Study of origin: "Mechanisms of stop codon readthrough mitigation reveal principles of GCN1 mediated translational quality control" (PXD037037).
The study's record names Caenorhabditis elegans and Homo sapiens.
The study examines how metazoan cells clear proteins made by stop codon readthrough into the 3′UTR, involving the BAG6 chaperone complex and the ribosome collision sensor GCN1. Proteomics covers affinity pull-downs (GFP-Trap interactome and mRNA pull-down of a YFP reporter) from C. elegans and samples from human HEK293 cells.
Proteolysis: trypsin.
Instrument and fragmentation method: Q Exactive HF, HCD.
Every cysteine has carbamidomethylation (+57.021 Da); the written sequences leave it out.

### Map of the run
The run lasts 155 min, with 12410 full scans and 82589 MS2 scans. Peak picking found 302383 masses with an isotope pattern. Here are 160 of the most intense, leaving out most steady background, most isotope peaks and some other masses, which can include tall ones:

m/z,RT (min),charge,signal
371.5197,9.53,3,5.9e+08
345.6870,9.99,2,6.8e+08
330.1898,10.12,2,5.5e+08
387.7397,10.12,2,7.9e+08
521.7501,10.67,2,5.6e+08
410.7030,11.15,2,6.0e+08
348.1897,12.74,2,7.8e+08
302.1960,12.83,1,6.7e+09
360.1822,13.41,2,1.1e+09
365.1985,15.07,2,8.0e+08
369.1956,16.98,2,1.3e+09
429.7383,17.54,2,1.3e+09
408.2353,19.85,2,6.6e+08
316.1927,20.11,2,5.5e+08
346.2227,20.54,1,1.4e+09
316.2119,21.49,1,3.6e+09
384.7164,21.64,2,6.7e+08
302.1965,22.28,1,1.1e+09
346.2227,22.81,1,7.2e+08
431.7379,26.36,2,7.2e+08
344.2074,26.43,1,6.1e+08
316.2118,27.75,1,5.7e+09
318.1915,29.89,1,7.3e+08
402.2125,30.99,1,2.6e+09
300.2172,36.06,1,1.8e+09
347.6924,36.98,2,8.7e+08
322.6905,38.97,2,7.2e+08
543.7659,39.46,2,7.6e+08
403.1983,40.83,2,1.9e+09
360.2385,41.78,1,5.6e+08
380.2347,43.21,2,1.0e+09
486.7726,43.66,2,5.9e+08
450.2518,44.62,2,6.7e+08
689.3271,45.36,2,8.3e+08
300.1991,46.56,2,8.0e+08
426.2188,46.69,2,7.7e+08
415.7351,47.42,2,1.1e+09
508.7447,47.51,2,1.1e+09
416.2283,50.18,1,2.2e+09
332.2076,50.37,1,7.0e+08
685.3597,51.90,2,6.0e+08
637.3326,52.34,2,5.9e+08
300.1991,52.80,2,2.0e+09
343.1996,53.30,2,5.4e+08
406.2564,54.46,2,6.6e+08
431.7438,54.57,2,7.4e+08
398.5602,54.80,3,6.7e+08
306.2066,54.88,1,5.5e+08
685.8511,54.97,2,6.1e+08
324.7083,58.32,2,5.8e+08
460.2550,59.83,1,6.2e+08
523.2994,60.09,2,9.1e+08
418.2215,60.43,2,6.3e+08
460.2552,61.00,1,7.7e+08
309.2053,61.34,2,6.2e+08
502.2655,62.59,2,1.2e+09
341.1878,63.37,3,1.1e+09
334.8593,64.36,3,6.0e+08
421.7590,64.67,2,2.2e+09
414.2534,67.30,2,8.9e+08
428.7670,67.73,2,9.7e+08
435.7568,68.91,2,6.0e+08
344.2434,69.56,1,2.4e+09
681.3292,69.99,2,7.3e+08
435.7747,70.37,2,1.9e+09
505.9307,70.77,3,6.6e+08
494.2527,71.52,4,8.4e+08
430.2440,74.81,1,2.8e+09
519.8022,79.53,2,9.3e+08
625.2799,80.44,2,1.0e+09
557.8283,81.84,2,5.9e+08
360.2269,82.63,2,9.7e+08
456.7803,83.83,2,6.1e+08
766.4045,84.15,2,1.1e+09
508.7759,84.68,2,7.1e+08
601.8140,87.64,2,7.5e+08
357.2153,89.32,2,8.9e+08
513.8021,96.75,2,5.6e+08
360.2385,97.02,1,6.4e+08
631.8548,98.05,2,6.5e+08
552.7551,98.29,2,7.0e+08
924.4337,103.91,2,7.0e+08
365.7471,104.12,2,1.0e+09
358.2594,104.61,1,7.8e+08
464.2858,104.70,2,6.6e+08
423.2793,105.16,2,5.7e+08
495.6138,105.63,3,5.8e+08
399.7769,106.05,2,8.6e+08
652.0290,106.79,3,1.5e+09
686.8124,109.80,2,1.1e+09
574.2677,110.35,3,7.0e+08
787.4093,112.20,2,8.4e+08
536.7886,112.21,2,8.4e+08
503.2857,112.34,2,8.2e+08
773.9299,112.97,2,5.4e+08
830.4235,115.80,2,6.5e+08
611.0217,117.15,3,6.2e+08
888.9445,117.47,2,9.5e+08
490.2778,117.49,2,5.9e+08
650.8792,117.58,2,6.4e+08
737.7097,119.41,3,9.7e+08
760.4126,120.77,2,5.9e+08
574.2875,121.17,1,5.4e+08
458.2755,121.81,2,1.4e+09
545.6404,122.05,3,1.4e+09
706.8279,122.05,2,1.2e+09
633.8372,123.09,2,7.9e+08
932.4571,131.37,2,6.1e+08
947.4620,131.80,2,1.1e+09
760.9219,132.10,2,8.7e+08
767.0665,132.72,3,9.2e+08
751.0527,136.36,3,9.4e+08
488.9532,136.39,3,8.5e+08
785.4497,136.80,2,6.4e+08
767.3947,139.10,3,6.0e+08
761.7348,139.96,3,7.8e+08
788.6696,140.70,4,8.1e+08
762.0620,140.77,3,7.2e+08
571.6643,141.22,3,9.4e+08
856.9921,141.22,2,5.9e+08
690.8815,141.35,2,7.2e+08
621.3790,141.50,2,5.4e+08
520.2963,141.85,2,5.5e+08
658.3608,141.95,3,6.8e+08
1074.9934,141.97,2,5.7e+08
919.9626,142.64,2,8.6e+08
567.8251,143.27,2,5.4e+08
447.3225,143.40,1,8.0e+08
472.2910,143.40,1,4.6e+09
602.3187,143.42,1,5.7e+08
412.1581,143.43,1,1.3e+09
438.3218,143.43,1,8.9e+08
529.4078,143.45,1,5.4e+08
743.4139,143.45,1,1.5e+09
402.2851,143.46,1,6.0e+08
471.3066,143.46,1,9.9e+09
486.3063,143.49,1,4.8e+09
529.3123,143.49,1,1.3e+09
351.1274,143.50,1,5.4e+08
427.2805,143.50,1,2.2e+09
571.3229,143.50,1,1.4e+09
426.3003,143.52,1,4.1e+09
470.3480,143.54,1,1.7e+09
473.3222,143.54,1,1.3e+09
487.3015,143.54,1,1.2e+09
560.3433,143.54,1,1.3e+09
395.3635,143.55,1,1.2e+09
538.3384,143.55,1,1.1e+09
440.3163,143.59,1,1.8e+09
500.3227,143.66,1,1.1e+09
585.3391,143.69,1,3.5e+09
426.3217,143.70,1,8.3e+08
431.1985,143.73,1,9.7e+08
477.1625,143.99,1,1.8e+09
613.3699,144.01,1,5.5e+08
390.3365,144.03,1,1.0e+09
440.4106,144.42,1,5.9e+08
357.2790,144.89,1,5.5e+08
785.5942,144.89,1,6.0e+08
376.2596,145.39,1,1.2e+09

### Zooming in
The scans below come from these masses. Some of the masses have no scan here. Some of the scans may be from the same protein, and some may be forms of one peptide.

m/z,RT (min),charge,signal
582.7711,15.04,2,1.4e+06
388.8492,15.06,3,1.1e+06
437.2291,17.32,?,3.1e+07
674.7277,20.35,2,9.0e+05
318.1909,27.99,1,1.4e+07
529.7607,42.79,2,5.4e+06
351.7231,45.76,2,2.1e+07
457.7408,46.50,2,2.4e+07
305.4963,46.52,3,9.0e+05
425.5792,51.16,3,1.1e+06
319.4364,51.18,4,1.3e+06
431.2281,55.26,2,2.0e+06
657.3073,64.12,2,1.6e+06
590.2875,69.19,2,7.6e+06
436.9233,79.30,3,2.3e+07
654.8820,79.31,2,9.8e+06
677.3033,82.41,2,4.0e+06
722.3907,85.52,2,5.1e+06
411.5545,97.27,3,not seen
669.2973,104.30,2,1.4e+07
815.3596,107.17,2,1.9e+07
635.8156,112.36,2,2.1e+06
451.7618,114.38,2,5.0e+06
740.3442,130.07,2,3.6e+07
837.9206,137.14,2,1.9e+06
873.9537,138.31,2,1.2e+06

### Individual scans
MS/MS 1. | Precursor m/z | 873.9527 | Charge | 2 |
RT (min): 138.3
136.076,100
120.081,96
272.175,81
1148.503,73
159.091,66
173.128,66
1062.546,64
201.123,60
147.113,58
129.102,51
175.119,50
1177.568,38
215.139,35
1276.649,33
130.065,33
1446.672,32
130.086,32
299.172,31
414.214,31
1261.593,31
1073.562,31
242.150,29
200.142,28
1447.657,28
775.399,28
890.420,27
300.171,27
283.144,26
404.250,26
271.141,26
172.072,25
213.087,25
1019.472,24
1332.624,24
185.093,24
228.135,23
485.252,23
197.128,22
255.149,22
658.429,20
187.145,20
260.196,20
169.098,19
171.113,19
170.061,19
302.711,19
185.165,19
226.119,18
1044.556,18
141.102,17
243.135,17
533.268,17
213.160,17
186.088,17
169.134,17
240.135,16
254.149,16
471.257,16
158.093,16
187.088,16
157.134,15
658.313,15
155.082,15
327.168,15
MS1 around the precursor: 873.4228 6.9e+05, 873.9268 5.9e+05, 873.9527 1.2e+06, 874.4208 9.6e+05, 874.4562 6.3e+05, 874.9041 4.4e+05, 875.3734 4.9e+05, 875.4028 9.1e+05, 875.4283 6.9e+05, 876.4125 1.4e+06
Ion assignments:
y(1)-H2O+ 129.10
y(1)-NH3+ 130.09
y(1)+ 147.11
a(2)+ 173.13
b(2)+ 201.12
b(3)-H2O+ 240.14
y(2)+ 260.20
int. GNV 271.14
y(4)+ 404.25
b(5)+ 471.26
y(10)+ 1062.55
y(11)+ 1177.57
y(12)+ 1276.65
Putative peptide: SIGNVVDPTMLTDGSLK 90%
Protein: isoleucine--tRNA ligase (irs-2, Q7Z261)

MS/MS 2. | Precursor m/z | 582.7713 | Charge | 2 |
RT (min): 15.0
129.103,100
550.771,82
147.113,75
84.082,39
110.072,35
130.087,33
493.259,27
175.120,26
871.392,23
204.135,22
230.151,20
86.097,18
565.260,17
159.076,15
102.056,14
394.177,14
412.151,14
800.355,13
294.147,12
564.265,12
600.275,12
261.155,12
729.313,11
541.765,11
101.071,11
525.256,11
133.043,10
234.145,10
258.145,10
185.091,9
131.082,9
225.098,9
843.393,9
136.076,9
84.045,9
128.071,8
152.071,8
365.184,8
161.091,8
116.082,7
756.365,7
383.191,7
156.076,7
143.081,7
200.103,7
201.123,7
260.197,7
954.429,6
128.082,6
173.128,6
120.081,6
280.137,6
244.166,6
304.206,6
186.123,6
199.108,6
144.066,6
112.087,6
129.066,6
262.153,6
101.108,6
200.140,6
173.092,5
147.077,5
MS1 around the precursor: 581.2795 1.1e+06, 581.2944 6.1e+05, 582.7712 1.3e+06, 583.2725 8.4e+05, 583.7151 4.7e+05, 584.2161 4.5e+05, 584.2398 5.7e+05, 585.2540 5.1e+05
Ion assignments:
imm. E-H2O 84.05
imm. K-NH3 84.08
imm. K 101.11
imm. E 102.06
imm. R-NH3 112.09
y(1)-H2O+ 129.10
y(1)-NH3+ 130.09
y(1)+ 147.11
y(2)-CH4SO+ 230.15
y(2)+ 294.15
y(3)+ 365.18
y(9)-CH4SO++ 493.26
y(9)++ 525.26
precursor-CH4SO++ 550.77
y(5)+ 565.26
b(5)+ 600.28
b(6)+ 729.31
b(7)+ 800.36
a(8)+ 843.39
b(8)+ 871.39
b(9)-CH4SO+ 954.43
Putative peptide: DNRVDEAAM[Oxidation]K 99%
Protein: S5 DRBM domain-containing protein (sel-1, G5EFG0)

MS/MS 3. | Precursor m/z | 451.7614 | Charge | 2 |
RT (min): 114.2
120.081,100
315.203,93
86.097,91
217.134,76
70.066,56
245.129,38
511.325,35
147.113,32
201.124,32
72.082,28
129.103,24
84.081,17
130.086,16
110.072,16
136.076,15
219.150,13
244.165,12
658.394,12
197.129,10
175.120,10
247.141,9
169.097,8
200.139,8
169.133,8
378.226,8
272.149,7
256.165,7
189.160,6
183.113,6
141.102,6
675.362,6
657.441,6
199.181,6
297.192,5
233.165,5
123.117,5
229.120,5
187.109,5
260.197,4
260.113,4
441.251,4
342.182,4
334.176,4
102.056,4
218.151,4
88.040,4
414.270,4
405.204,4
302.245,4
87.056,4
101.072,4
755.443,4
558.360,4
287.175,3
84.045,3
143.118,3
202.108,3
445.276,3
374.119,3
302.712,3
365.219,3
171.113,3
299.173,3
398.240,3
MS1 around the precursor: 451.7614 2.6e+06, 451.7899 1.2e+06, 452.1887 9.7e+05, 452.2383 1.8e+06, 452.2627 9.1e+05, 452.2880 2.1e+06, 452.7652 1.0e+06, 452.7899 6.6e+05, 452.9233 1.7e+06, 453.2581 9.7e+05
Ion assignments:
imm. P 70.07
imm. V 72.08
imm. K-NH3 84.08
imm. F 120.08
y(1)-H2O+ 129.10
y(1)-NH3+ 130.09
int. PA-CO 141.10
y(1)+ 147.11
int. PA 169.10
int. PV-CO 169.13
int. PV 197.13
y(2)-H2O+ 200.14
y(2)-NH3+ 201.12
a(2)+ 217.13
y(2)+ 218.15
b(2)+ 245.13
y(5)++ 256.17
y(3)-H2O+ 297.19
y(3)+ 315.20
int. PFP 342.18
int. PVPA 365.22
y(7)++ 378.23
y(4)+ 414.27
int. PFPV 441.25
y(5)+ 511.33
y(6)+ 658.39
y(7)+ 755.44
Putative peptide: FPFPVPAK 99%
Protein: ALG-1 INteracting protein (ain-1, Q17740)

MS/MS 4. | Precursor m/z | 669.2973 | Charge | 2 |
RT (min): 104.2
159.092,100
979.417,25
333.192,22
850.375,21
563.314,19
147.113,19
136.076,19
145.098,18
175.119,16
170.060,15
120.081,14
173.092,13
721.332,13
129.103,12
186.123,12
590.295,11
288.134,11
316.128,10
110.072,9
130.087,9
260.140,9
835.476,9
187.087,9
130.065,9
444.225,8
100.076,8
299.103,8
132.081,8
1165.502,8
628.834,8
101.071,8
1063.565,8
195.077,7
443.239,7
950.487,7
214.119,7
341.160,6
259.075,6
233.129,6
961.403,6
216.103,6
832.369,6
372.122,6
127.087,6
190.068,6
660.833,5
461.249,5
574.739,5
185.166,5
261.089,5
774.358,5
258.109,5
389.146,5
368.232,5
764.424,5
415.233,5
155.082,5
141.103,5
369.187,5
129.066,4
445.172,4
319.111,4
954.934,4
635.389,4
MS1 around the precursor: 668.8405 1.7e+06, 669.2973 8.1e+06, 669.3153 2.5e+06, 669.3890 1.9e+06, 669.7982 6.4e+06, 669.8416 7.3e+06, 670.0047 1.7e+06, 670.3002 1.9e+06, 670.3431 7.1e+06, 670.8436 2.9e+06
Ion assignments:
imm. Q 101.07
y(1)-H2O+ 129.10
y(1)-NH3+ 130.09
a(2)+ 145.10
y(1)+ 147.11
b(2)-H2O+ 155.08
imm. W 159.09
b(2)+ 173.09
int. EQ 258.11
int. TW-CO 260.14
int. EM 261.09
int. TW 288.13
int. WE 316.13
y(2)+ 333.19
b(3)-H2O+ 341.16
int. MEQ 389.15
y(3)-H2O+ 443.24
y(3)-NH3+ 444.23
int. WEE 445.17
y(3)+ 461.25
y(8)-NH3++ 574.74
y(4)+ 590.30
y(5)+ 721.33
y(6)-H2O+ 832.37
y(6)+ 850.38
y(7)-H2O+ 961.40
y(7)+ 979.42
y(8)+ 1165.50
Putative peptide: ATWEEMEQWK 99%
Protein: NADH dehydrogenase [ubiquinone] 1 beta subcomplex subunit 7 (ndub-7, P90789)

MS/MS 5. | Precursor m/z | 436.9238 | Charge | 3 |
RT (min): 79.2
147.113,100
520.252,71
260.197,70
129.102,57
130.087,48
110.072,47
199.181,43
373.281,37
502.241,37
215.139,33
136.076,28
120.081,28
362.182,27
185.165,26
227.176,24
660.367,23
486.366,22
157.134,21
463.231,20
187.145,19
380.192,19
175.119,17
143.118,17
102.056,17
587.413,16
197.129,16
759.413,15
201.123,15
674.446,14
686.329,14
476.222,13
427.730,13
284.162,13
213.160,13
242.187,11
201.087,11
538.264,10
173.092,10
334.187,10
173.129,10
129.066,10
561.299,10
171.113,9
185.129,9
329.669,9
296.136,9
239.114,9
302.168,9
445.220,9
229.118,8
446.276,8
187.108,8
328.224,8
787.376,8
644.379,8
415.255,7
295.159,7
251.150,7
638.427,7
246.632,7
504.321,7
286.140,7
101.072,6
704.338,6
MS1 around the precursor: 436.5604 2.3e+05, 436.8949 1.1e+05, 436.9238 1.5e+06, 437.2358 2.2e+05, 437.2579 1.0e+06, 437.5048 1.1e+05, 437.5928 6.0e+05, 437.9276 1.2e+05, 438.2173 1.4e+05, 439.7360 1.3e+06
Ion assignments:
a(1)+ 102.06
imm. H 110.07
y(1)-H2O+ 129.10
y(1)-NH3+ 130.09
y(1)+ 147.11
y(3)++ 187.15
int. LI-CO 199.18
a(2)+ 215.14
int. LI 227.18
int. HT 239.11
y(2)-H2O+ 242.19
int. IH 251.15
y(2)+ 260.20
int. PST 286.14
int. HTG 296.14
int. TLI 328.22
b(3)-H2O+ 362.18
y(3)+ 373.28
b(3)+ 380.19
int. STLI 415.26
b(4)-H2O+ 463.23
y(4)+ 486.37
b(5)-H2O+ 520.25
b(5)+ 538.26
y(5)+ 587.41
y(6)+ 674.45
b(7)-H2O+ 704.34
Putative peptide: EIHTGPSTLIIK 99%
Protein: RRM domain-containing protein (C02B10.4, O44444)

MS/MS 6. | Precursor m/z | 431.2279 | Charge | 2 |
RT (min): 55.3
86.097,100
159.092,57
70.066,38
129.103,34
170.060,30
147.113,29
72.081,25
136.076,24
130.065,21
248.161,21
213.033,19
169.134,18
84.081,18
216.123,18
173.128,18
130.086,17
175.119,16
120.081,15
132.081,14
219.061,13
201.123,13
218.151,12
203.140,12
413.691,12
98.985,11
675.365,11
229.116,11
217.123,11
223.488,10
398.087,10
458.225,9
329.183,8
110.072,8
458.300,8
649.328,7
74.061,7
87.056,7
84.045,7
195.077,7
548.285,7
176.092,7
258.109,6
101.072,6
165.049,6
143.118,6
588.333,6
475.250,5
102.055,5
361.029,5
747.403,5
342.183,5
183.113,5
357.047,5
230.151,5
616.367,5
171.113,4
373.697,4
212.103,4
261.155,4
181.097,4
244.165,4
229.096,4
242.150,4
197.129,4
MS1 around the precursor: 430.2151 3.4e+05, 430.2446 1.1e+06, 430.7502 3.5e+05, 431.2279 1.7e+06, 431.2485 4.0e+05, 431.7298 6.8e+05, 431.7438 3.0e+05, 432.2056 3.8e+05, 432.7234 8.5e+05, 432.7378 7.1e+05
Ion assignments:
imm. E-H2O 84.05
imm. K-NH3 84.08
imm. L/I 86.10
imm. Q 101.07
imm. E 102.06
y(1)-H2O+ 129.10
y(1)-NH3+ 130.09
y(1)+ 147.11
imm. W 159.09
y(2)-NH3+ 201.12
y(2)+ 218.15
y(3)-H2O+ 329.18
y(4)-NH3+ 458.23
y(4)+ 475.25
y(5)+ 588.33
y(6)+ 675.37
Putative peptide: WSIQEAK 99%
Protein: S5 DRBM domain-containing protein (sel-1, G5EFG0)

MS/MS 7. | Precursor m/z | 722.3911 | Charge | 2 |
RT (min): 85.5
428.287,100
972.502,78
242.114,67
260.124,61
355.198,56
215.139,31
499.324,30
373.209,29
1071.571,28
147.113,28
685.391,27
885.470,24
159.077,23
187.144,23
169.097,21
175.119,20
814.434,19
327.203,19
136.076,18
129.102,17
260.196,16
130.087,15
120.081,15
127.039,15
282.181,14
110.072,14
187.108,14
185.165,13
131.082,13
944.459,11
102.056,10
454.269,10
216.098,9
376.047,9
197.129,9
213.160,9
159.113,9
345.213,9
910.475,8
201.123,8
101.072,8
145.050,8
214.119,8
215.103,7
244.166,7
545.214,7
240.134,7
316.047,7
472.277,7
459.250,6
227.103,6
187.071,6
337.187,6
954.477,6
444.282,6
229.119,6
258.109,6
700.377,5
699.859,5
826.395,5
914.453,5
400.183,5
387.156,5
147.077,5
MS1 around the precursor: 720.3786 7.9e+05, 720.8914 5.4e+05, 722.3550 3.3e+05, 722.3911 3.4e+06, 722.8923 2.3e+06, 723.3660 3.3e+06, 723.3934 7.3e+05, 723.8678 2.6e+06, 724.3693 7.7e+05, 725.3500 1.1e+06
Ion assignments:
imm. E 102.06
y(1)-H2O+ 129.10
y(1)-NH3+ 130.09
a(2)+ 131.08
y(1)+ 147.11
b(2)+ 159.08
int. VS-CO 159.11
int. AP 169.10
int. LV-CO 185.17
int. EG 187.07
int. VS 187.11
int. TL-CO 187.14
int. TL-H2O 197.13
int. LV 213.16
int. TL 215.14
int. APA 240.13
b(3)-H2O+ 242.11
int. AEG 258.11
b(3)+ 260.12
y(2)+ 260.20
int. PAI 282.18
a(4)+ 345.21
b(4)-H2O+ 355.20
b(4)+ 373.21
y(4)+ 428.29
a(5)+ 444.28
b(5)-H2O+ 454.27
b(5)+ 472.28
y(5)+ 499.32
y(7)+ 685.39
y(8)+ 814.43
y(9)+ 885.47
y(10)+ 972.50
y(11)+ 1071.57
Putative peptide: SATLVSAEGEAPAIK 99%
Protein: S5 DRBM domain-containing protein (sel-1, G5EFG0)

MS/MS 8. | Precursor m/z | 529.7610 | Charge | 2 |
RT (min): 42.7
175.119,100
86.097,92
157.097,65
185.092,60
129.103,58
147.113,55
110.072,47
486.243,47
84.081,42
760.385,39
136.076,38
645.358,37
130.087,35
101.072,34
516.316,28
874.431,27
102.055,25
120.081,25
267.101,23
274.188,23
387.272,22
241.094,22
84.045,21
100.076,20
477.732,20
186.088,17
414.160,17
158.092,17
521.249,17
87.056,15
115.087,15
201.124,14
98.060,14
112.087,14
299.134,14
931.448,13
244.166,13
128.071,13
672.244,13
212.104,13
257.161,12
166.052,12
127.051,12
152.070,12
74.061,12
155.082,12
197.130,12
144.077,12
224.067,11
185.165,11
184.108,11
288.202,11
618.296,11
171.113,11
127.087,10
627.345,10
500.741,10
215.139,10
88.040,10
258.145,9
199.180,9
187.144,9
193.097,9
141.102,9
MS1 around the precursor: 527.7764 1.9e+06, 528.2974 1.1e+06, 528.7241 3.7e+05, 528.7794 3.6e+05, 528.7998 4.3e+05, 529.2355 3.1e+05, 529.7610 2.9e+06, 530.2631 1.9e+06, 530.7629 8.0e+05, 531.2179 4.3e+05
Ion assignments:
imm. E-H2O 84.05
imm. L/I 86.10
a(1)+ 87.06
imm. D 88.04
imm. E 102.06
imm. R-NH3 112.09
y(1)-NH3+ 158.09
y(1)+ 175.12
a(2)+ 184.11
b(2)+ 212.10
y(2)+ 288.20
b(3)+ 299.13
b(4)+ 414.16
y(4)+ 516.32
precursor-NH3++ 521.25
y(5)-H2O+ 627.35
y(5)+ 645.36
y(6)+ 760.39
Putative peptide: NPSDEDLLR 99%
Protein: Gastric inhibitory polypeptide (GIP, P09681, Homo sapiens)

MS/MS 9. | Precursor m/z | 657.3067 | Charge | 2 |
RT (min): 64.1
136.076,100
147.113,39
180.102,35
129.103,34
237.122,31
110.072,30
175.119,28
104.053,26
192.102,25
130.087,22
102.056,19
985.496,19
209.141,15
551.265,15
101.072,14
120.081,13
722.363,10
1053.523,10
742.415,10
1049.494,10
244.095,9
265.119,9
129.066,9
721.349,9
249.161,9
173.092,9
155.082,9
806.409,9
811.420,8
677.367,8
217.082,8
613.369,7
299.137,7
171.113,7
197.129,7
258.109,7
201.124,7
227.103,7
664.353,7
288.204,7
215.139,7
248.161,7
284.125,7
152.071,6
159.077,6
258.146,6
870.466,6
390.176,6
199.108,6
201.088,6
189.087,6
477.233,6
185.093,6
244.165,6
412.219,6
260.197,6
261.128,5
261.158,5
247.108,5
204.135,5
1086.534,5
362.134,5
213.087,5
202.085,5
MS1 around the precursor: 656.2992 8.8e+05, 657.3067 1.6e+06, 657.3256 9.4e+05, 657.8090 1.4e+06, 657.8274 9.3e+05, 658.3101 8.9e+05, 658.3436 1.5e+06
Ion assignments:
imm. Q 101.07
imm. E 102.06
imm. M 104.05
imm. Y 136.08
y(1)+ 175.12
a(2)+ 237.12
b(2)-H2O+ 247.11
b(2)+ 265.12
y(2)+ 288.20
b(3)-H2O+ 362.13
y(5)-CH4SO+ 613.37
y(5)+ 677.37
y(6)-CH4SO+ 742.42
y(6)+ 806.41
y(7)-CH4SO+ 870.47
y(8)-CH4SO+ 985.50
y(8)+ 1049.49
Putative peptide: YTDQEEM[Oxidation]LIR 99%
Protein: Ubiquitin carboxyl-terminal hydrolase (usp-5, A0A8D9I6U5)

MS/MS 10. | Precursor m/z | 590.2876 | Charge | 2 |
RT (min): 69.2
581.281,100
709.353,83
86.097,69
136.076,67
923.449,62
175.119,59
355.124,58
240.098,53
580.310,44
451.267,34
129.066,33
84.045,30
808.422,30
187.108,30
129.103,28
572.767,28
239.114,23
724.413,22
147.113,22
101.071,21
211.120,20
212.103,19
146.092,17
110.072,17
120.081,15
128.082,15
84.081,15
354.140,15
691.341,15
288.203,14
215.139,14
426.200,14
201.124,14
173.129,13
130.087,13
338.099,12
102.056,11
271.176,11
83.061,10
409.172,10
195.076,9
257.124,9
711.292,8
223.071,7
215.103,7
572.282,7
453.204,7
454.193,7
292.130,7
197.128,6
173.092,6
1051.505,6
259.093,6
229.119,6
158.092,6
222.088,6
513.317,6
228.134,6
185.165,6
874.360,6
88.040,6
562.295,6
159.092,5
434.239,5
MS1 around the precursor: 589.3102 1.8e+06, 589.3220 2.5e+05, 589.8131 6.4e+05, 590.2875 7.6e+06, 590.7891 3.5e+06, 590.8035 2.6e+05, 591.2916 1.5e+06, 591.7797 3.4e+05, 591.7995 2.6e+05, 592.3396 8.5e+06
Ion assignments:
imm. E-H2O 84.05
imm. L/I 86.10
imm. D 88.04
a(1)+ 101.07
imm. E 102.06
imm. Y 136.08
y(1)-NH3+ 158.09
y(1)+ 175.12
int. DV-CO 187.11
int. VE-CO 201.12
int. DV 215.10
int. VE 229.12
b(2)-H2O+ 239.11
b(2)-NH3+ 240.10
b(2)+ 257.12
int. EE 259.09
y(2)-NH3+ 271.18
y(2)+ 288.20
b(3)-H2O+ 354.14
b(3)-NH3+ 355.12
y(3)-NH3+ 434.24
y(3)+ 451.27
b(4)-NH3+ 454.19
y(4)-H2O+ 562.30
y(4)+ 580.31
precursor-H2O++ 581.28
y(5)-H2O+ 691.34
y(5)+ 709.35
b(6)-H2O+ 711.29
y(6)+ 808.42
b(7)-H2O+ 874.36
y(7)+ 923.45
y(8)+ 1051.51
Putative peptide: QQDVEEYIR 99%
Protein: Ubiquitin carboxyl-terminal hydrolase (usp-5, A0A8D9I6U5)

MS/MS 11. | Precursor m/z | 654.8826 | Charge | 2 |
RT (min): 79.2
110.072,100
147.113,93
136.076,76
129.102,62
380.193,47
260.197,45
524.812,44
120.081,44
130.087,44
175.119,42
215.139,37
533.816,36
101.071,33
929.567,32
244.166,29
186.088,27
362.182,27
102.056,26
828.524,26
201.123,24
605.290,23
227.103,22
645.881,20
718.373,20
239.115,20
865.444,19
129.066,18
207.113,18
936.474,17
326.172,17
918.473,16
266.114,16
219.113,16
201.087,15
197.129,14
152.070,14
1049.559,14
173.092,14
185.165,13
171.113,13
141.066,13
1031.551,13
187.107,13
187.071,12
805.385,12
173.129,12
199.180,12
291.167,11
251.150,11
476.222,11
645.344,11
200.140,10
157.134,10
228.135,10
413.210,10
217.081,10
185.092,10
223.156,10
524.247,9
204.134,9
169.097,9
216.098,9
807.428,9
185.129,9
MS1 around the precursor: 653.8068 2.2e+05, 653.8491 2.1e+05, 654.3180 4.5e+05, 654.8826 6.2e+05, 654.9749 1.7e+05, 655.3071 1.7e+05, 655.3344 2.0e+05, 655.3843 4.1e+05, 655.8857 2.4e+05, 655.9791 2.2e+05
The same neutral mass as scan 5, in a different charge state and at about the same time. Shared peaks include that scan's b(3)+, y(1)+ and y(2)+.
Ion assignments:
a(1)+ 102.06
imm. H 110.07
y(1)-H2O+ 129.10
y(1)-NH3+ 130.09
y(1)+ 147.11
int. PS 185.09
a(2)+ 215.14
int. IH-CO 223.16
int. HT 239.12
int. IH 251.15
y(2)+ 260.20
b(3)-H2O+ 362.18
b(3)+ 380.19
y(10)-H2O++ 524.81
y(10)++ 533.82
precursor-H2O++ 645.88
b(8)-H2O+ 805.39
y(8)+ 828.52
b(9)-H2O+ 918.47
y(9)+ 929.57
b(9)+ 936.47
b(10)-H2O+ 1031.55
b(10)+ 1049.56
Putative peptide: EIHTGPSTLIIK 99%
Protein: RRM domain-containing protein (C02B10.4, O44444)
Probable co-eluting peptide: GGAEQFIAETER (2+, m/z 654.32): y(1)+ 175.12, b(3)+ 186.09, y(5)+ 605.29, y(6)+ 718.37, y(7)+ 865.44

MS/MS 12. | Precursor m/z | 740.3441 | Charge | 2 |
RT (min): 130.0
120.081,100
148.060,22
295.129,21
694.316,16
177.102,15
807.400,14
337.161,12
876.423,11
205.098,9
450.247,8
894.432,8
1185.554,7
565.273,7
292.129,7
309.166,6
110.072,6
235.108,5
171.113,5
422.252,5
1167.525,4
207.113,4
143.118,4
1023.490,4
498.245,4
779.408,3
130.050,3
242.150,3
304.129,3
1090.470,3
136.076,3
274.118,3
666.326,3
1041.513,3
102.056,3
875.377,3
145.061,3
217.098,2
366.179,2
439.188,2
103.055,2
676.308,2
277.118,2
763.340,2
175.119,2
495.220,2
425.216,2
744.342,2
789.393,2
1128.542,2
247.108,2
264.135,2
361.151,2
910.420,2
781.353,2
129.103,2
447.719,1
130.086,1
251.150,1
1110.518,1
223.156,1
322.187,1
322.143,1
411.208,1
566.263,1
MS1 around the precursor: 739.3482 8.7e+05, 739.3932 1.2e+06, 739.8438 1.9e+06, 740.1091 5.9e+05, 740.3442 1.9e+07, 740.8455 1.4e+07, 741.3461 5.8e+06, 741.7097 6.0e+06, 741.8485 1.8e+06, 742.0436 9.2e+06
Ion assignments:
imm. F 120.08
imm. Y 136.08
a(2)+ 143.12
b(2)+ 171.11
y(1)+ 175.12
b(3)+ 242.15
y(3)+ 425.22
y(7)+ 875.38
y(9)+ 1090.47
Putative peptide: AVAFSQMFGDYSR with an M+1 precursor 65%; or other 35%
Protein: S5 DRBM domain-containing protein (sel-1, G5EFG0), if the peptide is right

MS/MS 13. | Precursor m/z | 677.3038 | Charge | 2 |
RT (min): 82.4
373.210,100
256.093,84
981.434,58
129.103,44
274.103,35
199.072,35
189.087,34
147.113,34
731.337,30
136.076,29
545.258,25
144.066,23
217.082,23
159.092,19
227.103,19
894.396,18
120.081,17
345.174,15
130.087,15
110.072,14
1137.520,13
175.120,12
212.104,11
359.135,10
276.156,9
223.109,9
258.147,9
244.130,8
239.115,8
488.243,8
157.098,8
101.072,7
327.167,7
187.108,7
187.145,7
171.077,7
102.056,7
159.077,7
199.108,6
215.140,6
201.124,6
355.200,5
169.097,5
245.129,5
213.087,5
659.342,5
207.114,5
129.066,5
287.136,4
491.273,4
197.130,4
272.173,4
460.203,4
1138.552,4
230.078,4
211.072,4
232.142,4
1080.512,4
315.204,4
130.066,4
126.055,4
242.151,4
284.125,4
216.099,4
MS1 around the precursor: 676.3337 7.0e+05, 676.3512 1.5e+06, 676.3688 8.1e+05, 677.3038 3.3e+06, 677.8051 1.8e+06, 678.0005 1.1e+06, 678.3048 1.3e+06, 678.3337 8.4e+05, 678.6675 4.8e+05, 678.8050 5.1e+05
Ion assignments:
imm. E 102.06
y(1)-H2O+ 129.10
y(1)-NH3+ 130.09
imm. Y 136.08
y(1)+ 147.11
int. GV 157.10
int. TG 159.08
imm. W 159.09
int. VS-H2O 169.10
int. VS 187.11
a(2)+ 189.09
b(2)-H2O+ 199.07
int. PE-CO 199.11
int. DP 213.09
b(2)+ 217.08
int. PE 227.10
int. GVS 244.13
b(3)-H2O+ 256.09
y(2)-H2O+ 258.15
b(3)+ 274.10
y(2)+ 276.16
y(3)-H2O+ 355.20
int. WGD 359.14
y(3)+ 373.21
b(5)+ 460.20
y(5)+ 545.26
y(6)+ 731.34
y(7)+ 894.40
y(8)+ 981.43
y(9)+ 1080.51
y(10)+ 1137.52
Putative peptide: DTGVSYWGDPEK 99%
Protein: ALG-1 INteracting protein (ain-1, Q17740)

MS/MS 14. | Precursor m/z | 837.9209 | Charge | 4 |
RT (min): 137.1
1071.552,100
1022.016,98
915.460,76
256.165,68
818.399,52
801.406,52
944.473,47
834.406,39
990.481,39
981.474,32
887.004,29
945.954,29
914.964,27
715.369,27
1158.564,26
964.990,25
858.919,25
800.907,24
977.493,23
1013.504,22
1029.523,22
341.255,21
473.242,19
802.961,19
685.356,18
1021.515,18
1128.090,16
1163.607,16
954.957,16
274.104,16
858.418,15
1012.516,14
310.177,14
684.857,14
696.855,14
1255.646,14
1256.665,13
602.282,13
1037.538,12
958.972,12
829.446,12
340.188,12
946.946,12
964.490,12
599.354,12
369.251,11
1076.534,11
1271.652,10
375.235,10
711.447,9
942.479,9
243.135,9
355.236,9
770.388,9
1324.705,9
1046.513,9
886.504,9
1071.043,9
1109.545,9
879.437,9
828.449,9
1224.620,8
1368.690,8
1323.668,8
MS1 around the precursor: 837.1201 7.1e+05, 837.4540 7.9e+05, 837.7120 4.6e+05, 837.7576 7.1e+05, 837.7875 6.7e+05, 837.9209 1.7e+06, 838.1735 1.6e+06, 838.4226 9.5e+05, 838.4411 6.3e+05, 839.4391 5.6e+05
Ion assignments:
y(2)+ 310.18
int. PLE 340.19
y(3)+ 473.24
b(5)+ 599.35
y(4)+ 602.28
y(11)++ 684.86
y(11)++ M+1 685.36
b(12)++ 696.86
y(5)+ 715.37
b(13)++ 770.39
y(6)+ 828.45
b(7)+ 829.45
b(14)++ 834.41
y(7)+ 942.48
b(8)+ 944.47
b(17)-H2O++ 945.95
b(17)++ 954.96
b(18)-H2O++ 981.47
b(18)++ 990.48
y(8)-NH3+ 1012.52
b(27)+++ 1013.50
y(8)+ 1029.52
y(9)+ 1158.56
b(11)+ 1255.65
y(10)+ 1271.65
y(11)+ 1368.69
Putative peptide: LRLTDETDPTIHM[Oxidation]QPGSAPLESNLLEYYK with an M+1 precursor 95%
Protein: S5 DRBM domain-containing protein (sel-1, G5EFG0)

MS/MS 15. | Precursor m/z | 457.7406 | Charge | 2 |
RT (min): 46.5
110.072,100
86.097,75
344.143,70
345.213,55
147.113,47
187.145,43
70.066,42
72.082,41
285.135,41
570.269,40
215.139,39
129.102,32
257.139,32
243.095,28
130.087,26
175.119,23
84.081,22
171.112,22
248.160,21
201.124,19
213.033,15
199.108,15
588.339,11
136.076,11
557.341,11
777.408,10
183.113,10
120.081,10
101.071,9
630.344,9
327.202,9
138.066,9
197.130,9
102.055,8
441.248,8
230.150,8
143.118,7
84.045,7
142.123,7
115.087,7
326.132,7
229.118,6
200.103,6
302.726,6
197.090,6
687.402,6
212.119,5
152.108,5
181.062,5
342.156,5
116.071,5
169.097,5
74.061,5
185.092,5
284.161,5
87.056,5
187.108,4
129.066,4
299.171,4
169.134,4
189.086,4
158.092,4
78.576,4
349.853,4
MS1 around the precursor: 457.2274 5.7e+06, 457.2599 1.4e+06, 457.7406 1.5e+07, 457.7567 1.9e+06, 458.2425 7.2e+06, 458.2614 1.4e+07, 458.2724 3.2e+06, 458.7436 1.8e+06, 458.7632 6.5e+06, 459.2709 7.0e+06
Ion assignments:
imm. P 70.07
imm. T 74.06
imm. K-NH3 84.08
imm. L/I 86.10
imm. H 110.07
imm. F 120.08
y(1)-H2O+ 129.10
y(1)-NH3+ 130.09
int. GL-CO 143.12
y(1)+ 147.11
int. GL 171.11
int. PT 199.11
int. LD-CO 201.12
int. LD 229.12
y(2)-H2O+ 230.15
y(2)+ 248.16
a(2)+ 257.14
b(2)+ 285.14
y(3)-H2O+ 327.20
b(3)+ 342.16
y(3)+ 345.21
b(5)+ 570.27
y(6)+ 630.34
y(7)+ 777.41
Putative peptide: HFGLDPTK 99%
Protein: Ubiquitin carboxyl-terminal hydrolase (usp-5, A0A8D9I6U5)

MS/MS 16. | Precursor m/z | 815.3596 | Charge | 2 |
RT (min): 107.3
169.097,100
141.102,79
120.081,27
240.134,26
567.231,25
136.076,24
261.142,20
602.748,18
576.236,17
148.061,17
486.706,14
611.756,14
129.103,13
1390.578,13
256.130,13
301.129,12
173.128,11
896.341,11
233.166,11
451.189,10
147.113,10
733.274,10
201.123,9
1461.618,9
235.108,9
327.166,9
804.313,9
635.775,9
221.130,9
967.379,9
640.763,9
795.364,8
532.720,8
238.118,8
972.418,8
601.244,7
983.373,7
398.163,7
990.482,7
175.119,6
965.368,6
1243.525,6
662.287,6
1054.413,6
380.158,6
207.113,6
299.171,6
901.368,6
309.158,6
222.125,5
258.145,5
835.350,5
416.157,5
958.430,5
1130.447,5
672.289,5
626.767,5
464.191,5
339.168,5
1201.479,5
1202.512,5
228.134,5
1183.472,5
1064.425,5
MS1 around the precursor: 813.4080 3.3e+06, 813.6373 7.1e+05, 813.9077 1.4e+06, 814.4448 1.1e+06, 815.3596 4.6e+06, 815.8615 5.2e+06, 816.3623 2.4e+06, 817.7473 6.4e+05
Ion assignments:
imm. F 120.08
imm. Y 136.08
a(2)+ 141.10
y(1)+ 148.06
b(2)+ 169.10
int. SF-CO 207.11
b(3)-H2O+ 222.13
int. SF 235.11
int. PAS-H2O 238.12
b(3)+ 240.13
int. PAS 256.13
y(2)+ 261.14
a(4)+ 299.17
int. YH 301.13
b(4)-H2O+ 309.16
b(4)+ 327.17
int. DYH 416.16
int. YHY 464.19
b(9)++ 486.71
int. PASTED 601.24
b(11)-H2O++ 602.75
b(11)++ 611.76
b(7)+ 672.29
y(6)+ 795.36
b(8)+ 835.35
y(7)+ 958.43
y(9)+ 1202.51
y(11)+ 1390.58
y(12)+ 1461.62
Putative peptide: APASTEDYHYSFLE 99%
Protein: ALG-1 INteracting protein (ain-1, Q17740)

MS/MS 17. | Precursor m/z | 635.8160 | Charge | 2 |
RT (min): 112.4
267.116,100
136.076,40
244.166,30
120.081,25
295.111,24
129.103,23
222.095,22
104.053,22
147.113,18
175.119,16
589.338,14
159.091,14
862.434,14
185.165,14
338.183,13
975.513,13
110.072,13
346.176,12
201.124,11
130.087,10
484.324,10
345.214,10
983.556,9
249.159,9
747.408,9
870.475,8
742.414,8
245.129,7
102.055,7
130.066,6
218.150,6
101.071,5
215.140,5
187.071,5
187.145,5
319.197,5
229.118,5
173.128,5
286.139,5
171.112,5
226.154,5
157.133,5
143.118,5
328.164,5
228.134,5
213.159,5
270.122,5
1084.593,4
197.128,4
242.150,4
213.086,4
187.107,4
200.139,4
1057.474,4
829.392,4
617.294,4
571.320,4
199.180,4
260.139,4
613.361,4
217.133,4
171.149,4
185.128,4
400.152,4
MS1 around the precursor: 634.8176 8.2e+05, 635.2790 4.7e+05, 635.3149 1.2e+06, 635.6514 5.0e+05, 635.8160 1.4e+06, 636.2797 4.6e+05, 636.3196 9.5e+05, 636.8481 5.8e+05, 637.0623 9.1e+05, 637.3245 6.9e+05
Ion assignments:
imm. M 104.05
imm. F 120.08
y(1)-H2O+ 129.10
y(1)-NH3+ 130.09
imm. Y 136.08
y(1)+ 147.11
int. LD-CO 201.12
int. PF-CO 217.13
y(2)-H2O+ 226.15
int. LD 229.12
y(2)+ 244.17
int. PF 245.13
a(2)+ 267.12
int. LDG 286.14
b(2)+ 295.11
int. TPF-H2O 328.16
y(3)+ 345.21
int. TPF 346.18
y(5)-H2O+ 571.32
y(5)+ 589.34
y(7)+ 747.41
y(8)+ 862.43
y(9)+ 975.51
Putative peptide: MYLDGTPFTPK with an M+1 precursor 99%
Protein: S5 DRBM domain-containing protein (sel-1, G5EFG0)

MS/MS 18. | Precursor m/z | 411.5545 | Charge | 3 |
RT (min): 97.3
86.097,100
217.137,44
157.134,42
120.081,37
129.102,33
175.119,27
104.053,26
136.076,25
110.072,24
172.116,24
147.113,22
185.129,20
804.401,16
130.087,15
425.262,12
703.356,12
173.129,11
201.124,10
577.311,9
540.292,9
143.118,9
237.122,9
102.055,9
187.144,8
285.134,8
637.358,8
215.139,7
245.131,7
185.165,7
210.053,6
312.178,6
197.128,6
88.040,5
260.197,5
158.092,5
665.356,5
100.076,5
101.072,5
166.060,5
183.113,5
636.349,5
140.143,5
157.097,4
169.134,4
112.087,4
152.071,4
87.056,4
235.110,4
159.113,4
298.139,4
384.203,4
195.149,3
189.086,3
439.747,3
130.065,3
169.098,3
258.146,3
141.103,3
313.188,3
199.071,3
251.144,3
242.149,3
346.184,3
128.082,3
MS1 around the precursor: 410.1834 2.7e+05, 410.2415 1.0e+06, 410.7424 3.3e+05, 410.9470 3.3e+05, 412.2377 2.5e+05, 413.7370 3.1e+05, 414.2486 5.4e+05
Ion assignments:
imm. L/I 86.10
imm. D 88.04
imm. M 104.05
imm. H 110.07
imm. R-NH3 112.09
imm. Y 136.08
int. IA-CO 157.13
y(1)-NH3+ 158.09
y(1)+ 175.12
int. IA 185.13
int. LT-CO 187.14
int. LT-H2O 197.13
int. LT 215.14
a(2)+ 217.14
b(2)+ 245.13
y(2)+ 312.18
y(3)+ 425.26
y(4)+ 540.29
y(5)+ 703.36
y(6)+ 804.40
Putative peptide: MIALTYDLHR 99%
Protein: RNA-binding protein NOB1 (nobh-1, Q9N3D3)

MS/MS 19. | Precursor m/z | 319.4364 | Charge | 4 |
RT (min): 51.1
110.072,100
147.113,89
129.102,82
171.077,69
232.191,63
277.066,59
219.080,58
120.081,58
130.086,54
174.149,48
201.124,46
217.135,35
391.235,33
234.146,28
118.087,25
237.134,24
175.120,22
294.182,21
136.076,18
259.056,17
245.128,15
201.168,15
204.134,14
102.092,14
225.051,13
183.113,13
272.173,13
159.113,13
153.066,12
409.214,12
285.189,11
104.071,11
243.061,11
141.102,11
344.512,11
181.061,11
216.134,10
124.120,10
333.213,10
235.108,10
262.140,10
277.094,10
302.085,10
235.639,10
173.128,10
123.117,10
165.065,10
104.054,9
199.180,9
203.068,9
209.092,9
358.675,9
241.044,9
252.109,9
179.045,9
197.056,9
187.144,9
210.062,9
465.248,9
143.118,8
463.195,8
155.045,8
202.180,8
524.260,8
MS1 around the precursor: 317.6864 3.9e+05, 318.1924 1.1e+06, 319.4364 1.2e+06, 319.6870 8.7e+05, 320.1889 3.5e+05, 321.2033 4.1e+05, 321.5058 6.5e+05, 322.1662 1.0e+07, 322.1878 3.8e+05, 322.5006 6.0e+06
Ion assignments:
imm. H 110.07
y(1)-H2O+ 129.10
y(1)-NH3+ 130.09
y(1)+ 147.11
a(2)+ 199.18
y(2)-H2O+ 216.13
y(2)+ 234.15
y(4)++ 235.64
y(3)+ 333.21
int. HDIV 465.25
Putative peptide: LLNHDIVHVSK 90%
Protein: isoleucine--tRNA ligase (irs-2, Q7Z261)

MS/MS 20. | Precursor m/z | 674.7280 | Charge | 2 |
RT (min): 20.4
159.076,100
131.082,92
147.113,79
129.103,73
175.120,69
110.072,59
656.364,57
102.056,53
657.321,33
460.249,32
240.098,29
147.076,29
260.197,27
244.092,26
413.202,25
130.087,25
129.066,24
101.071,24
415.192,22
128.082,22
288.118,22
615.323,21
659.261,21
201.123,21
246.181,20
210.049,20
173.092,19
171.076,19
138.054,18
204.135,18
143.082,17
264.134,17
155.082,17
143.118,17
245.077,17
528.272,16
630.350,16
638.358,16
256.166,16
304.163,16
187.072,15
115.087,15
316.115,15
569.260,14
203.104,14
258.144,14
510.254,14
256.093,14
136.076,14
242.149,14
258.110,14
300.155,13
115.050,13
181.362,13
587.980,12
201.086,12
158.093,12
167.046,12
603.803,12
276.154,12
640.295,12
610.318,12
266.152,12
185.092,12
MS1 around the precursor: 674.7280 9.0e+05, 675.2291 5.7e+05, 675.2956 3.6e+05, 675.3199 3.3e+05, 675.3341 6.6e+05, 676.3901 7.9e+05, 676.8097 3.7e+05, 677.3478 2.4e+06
Ion assignments: none
Putative peptide: no peptide assigned

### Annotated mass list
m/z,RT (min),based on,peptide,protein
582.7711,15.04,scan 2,DNRVDEAAM[Oxidation]K,sel-1
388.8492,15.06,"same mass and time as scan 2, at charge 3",DNRVDEAAM[Oxidation]K,sel-1
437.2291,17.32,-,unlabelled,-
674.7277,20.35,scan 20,unlabelled,-
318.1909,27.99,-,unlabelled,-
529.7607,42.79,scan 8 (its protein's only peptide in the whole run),NPSDEDLLR,GIP (rests on one peptide)
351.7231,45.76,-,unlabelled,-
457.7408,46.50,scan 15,HFGLDPTK,usp-5
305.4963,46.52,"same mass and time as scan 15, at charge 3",HFGLDPTK,usp-5
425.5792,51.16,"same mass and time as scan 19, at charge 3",LLNHDIVHVSK,irs-2
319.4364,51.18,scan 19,LLNHDIVHVSK,irs-2
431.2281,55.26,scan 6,WSIQEAK,sel-1
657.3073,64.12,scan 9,YTDQEEM[Oxidation]LIR,usp-5
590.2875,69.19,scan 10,QQDVEEYIR,usp-5
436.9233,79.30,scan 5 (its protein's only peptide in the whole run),EIHTGPSTLIIK,C02B10.4 (rests on one peptide)
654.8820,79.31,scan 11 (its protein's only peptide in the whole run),EIHTGPSTLIIK,C02B10.4 (rests on one peptide)
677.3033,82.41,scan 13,DTGVSYWGDPEK,ain-1
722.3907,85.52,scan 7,SATLVSAEGEAPAIK,sel-1
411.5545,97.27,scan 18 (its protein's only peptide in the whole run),MIALTYDLHR,nobh-1 (rests on one peptide)
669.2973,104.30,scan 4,ATWEEMEQWK,ndub-7
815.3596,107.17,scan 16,APASTEDYHYSFLE,ain-1
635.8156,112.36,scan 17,MYLDGTPFTPK with an M+1 precursor,sel-1
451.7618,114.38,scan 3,FPFPVPAK,ain-1
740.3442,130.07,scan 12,AVAFSQMFGDYSR with an M+1 precursor (uncertain),"sel-1, if the peptide is right"
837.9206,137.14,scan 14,LRLTDETDPTIHM[Oxidation]QPGSAPLESNLLEYYK with an M+1 precursor,sel-1
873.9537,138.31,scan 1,SIGNVVDPTMLTDGSLK,irs-2

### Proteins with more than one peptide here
- Scans 1 and 19: 2 peptides of isoleucine--tRNA ligase (irs-2, Q7Z261). These scans cover residues 434-444 and 662-678 of its 972 residues.
- Scans 2, 6, 7, 14 and 17: 5 peptides of S5 DRBM domain-containing protein (sel-1, G5EFG0). These scans cover residues 21-35, 149-155, 253-281, 335-345 and 488-497 of its 685 residues. Scan 12 may belong here too.
- Scans 3, 13 and 16: 3 peptides of ALG-1 INteracting protein (ain-1, Q17740). These scans cover residues 372-383, 422-429 and 628-641 of its 641 residues.
- Scans 9, 10 and 15: 3 peptides of Ubiquitin carboxyl-terminal hydrolase (usp-5, A0A8D9I6U5). These scans cover residues 272-279, 415-423 and 462-471 of its 791 residues.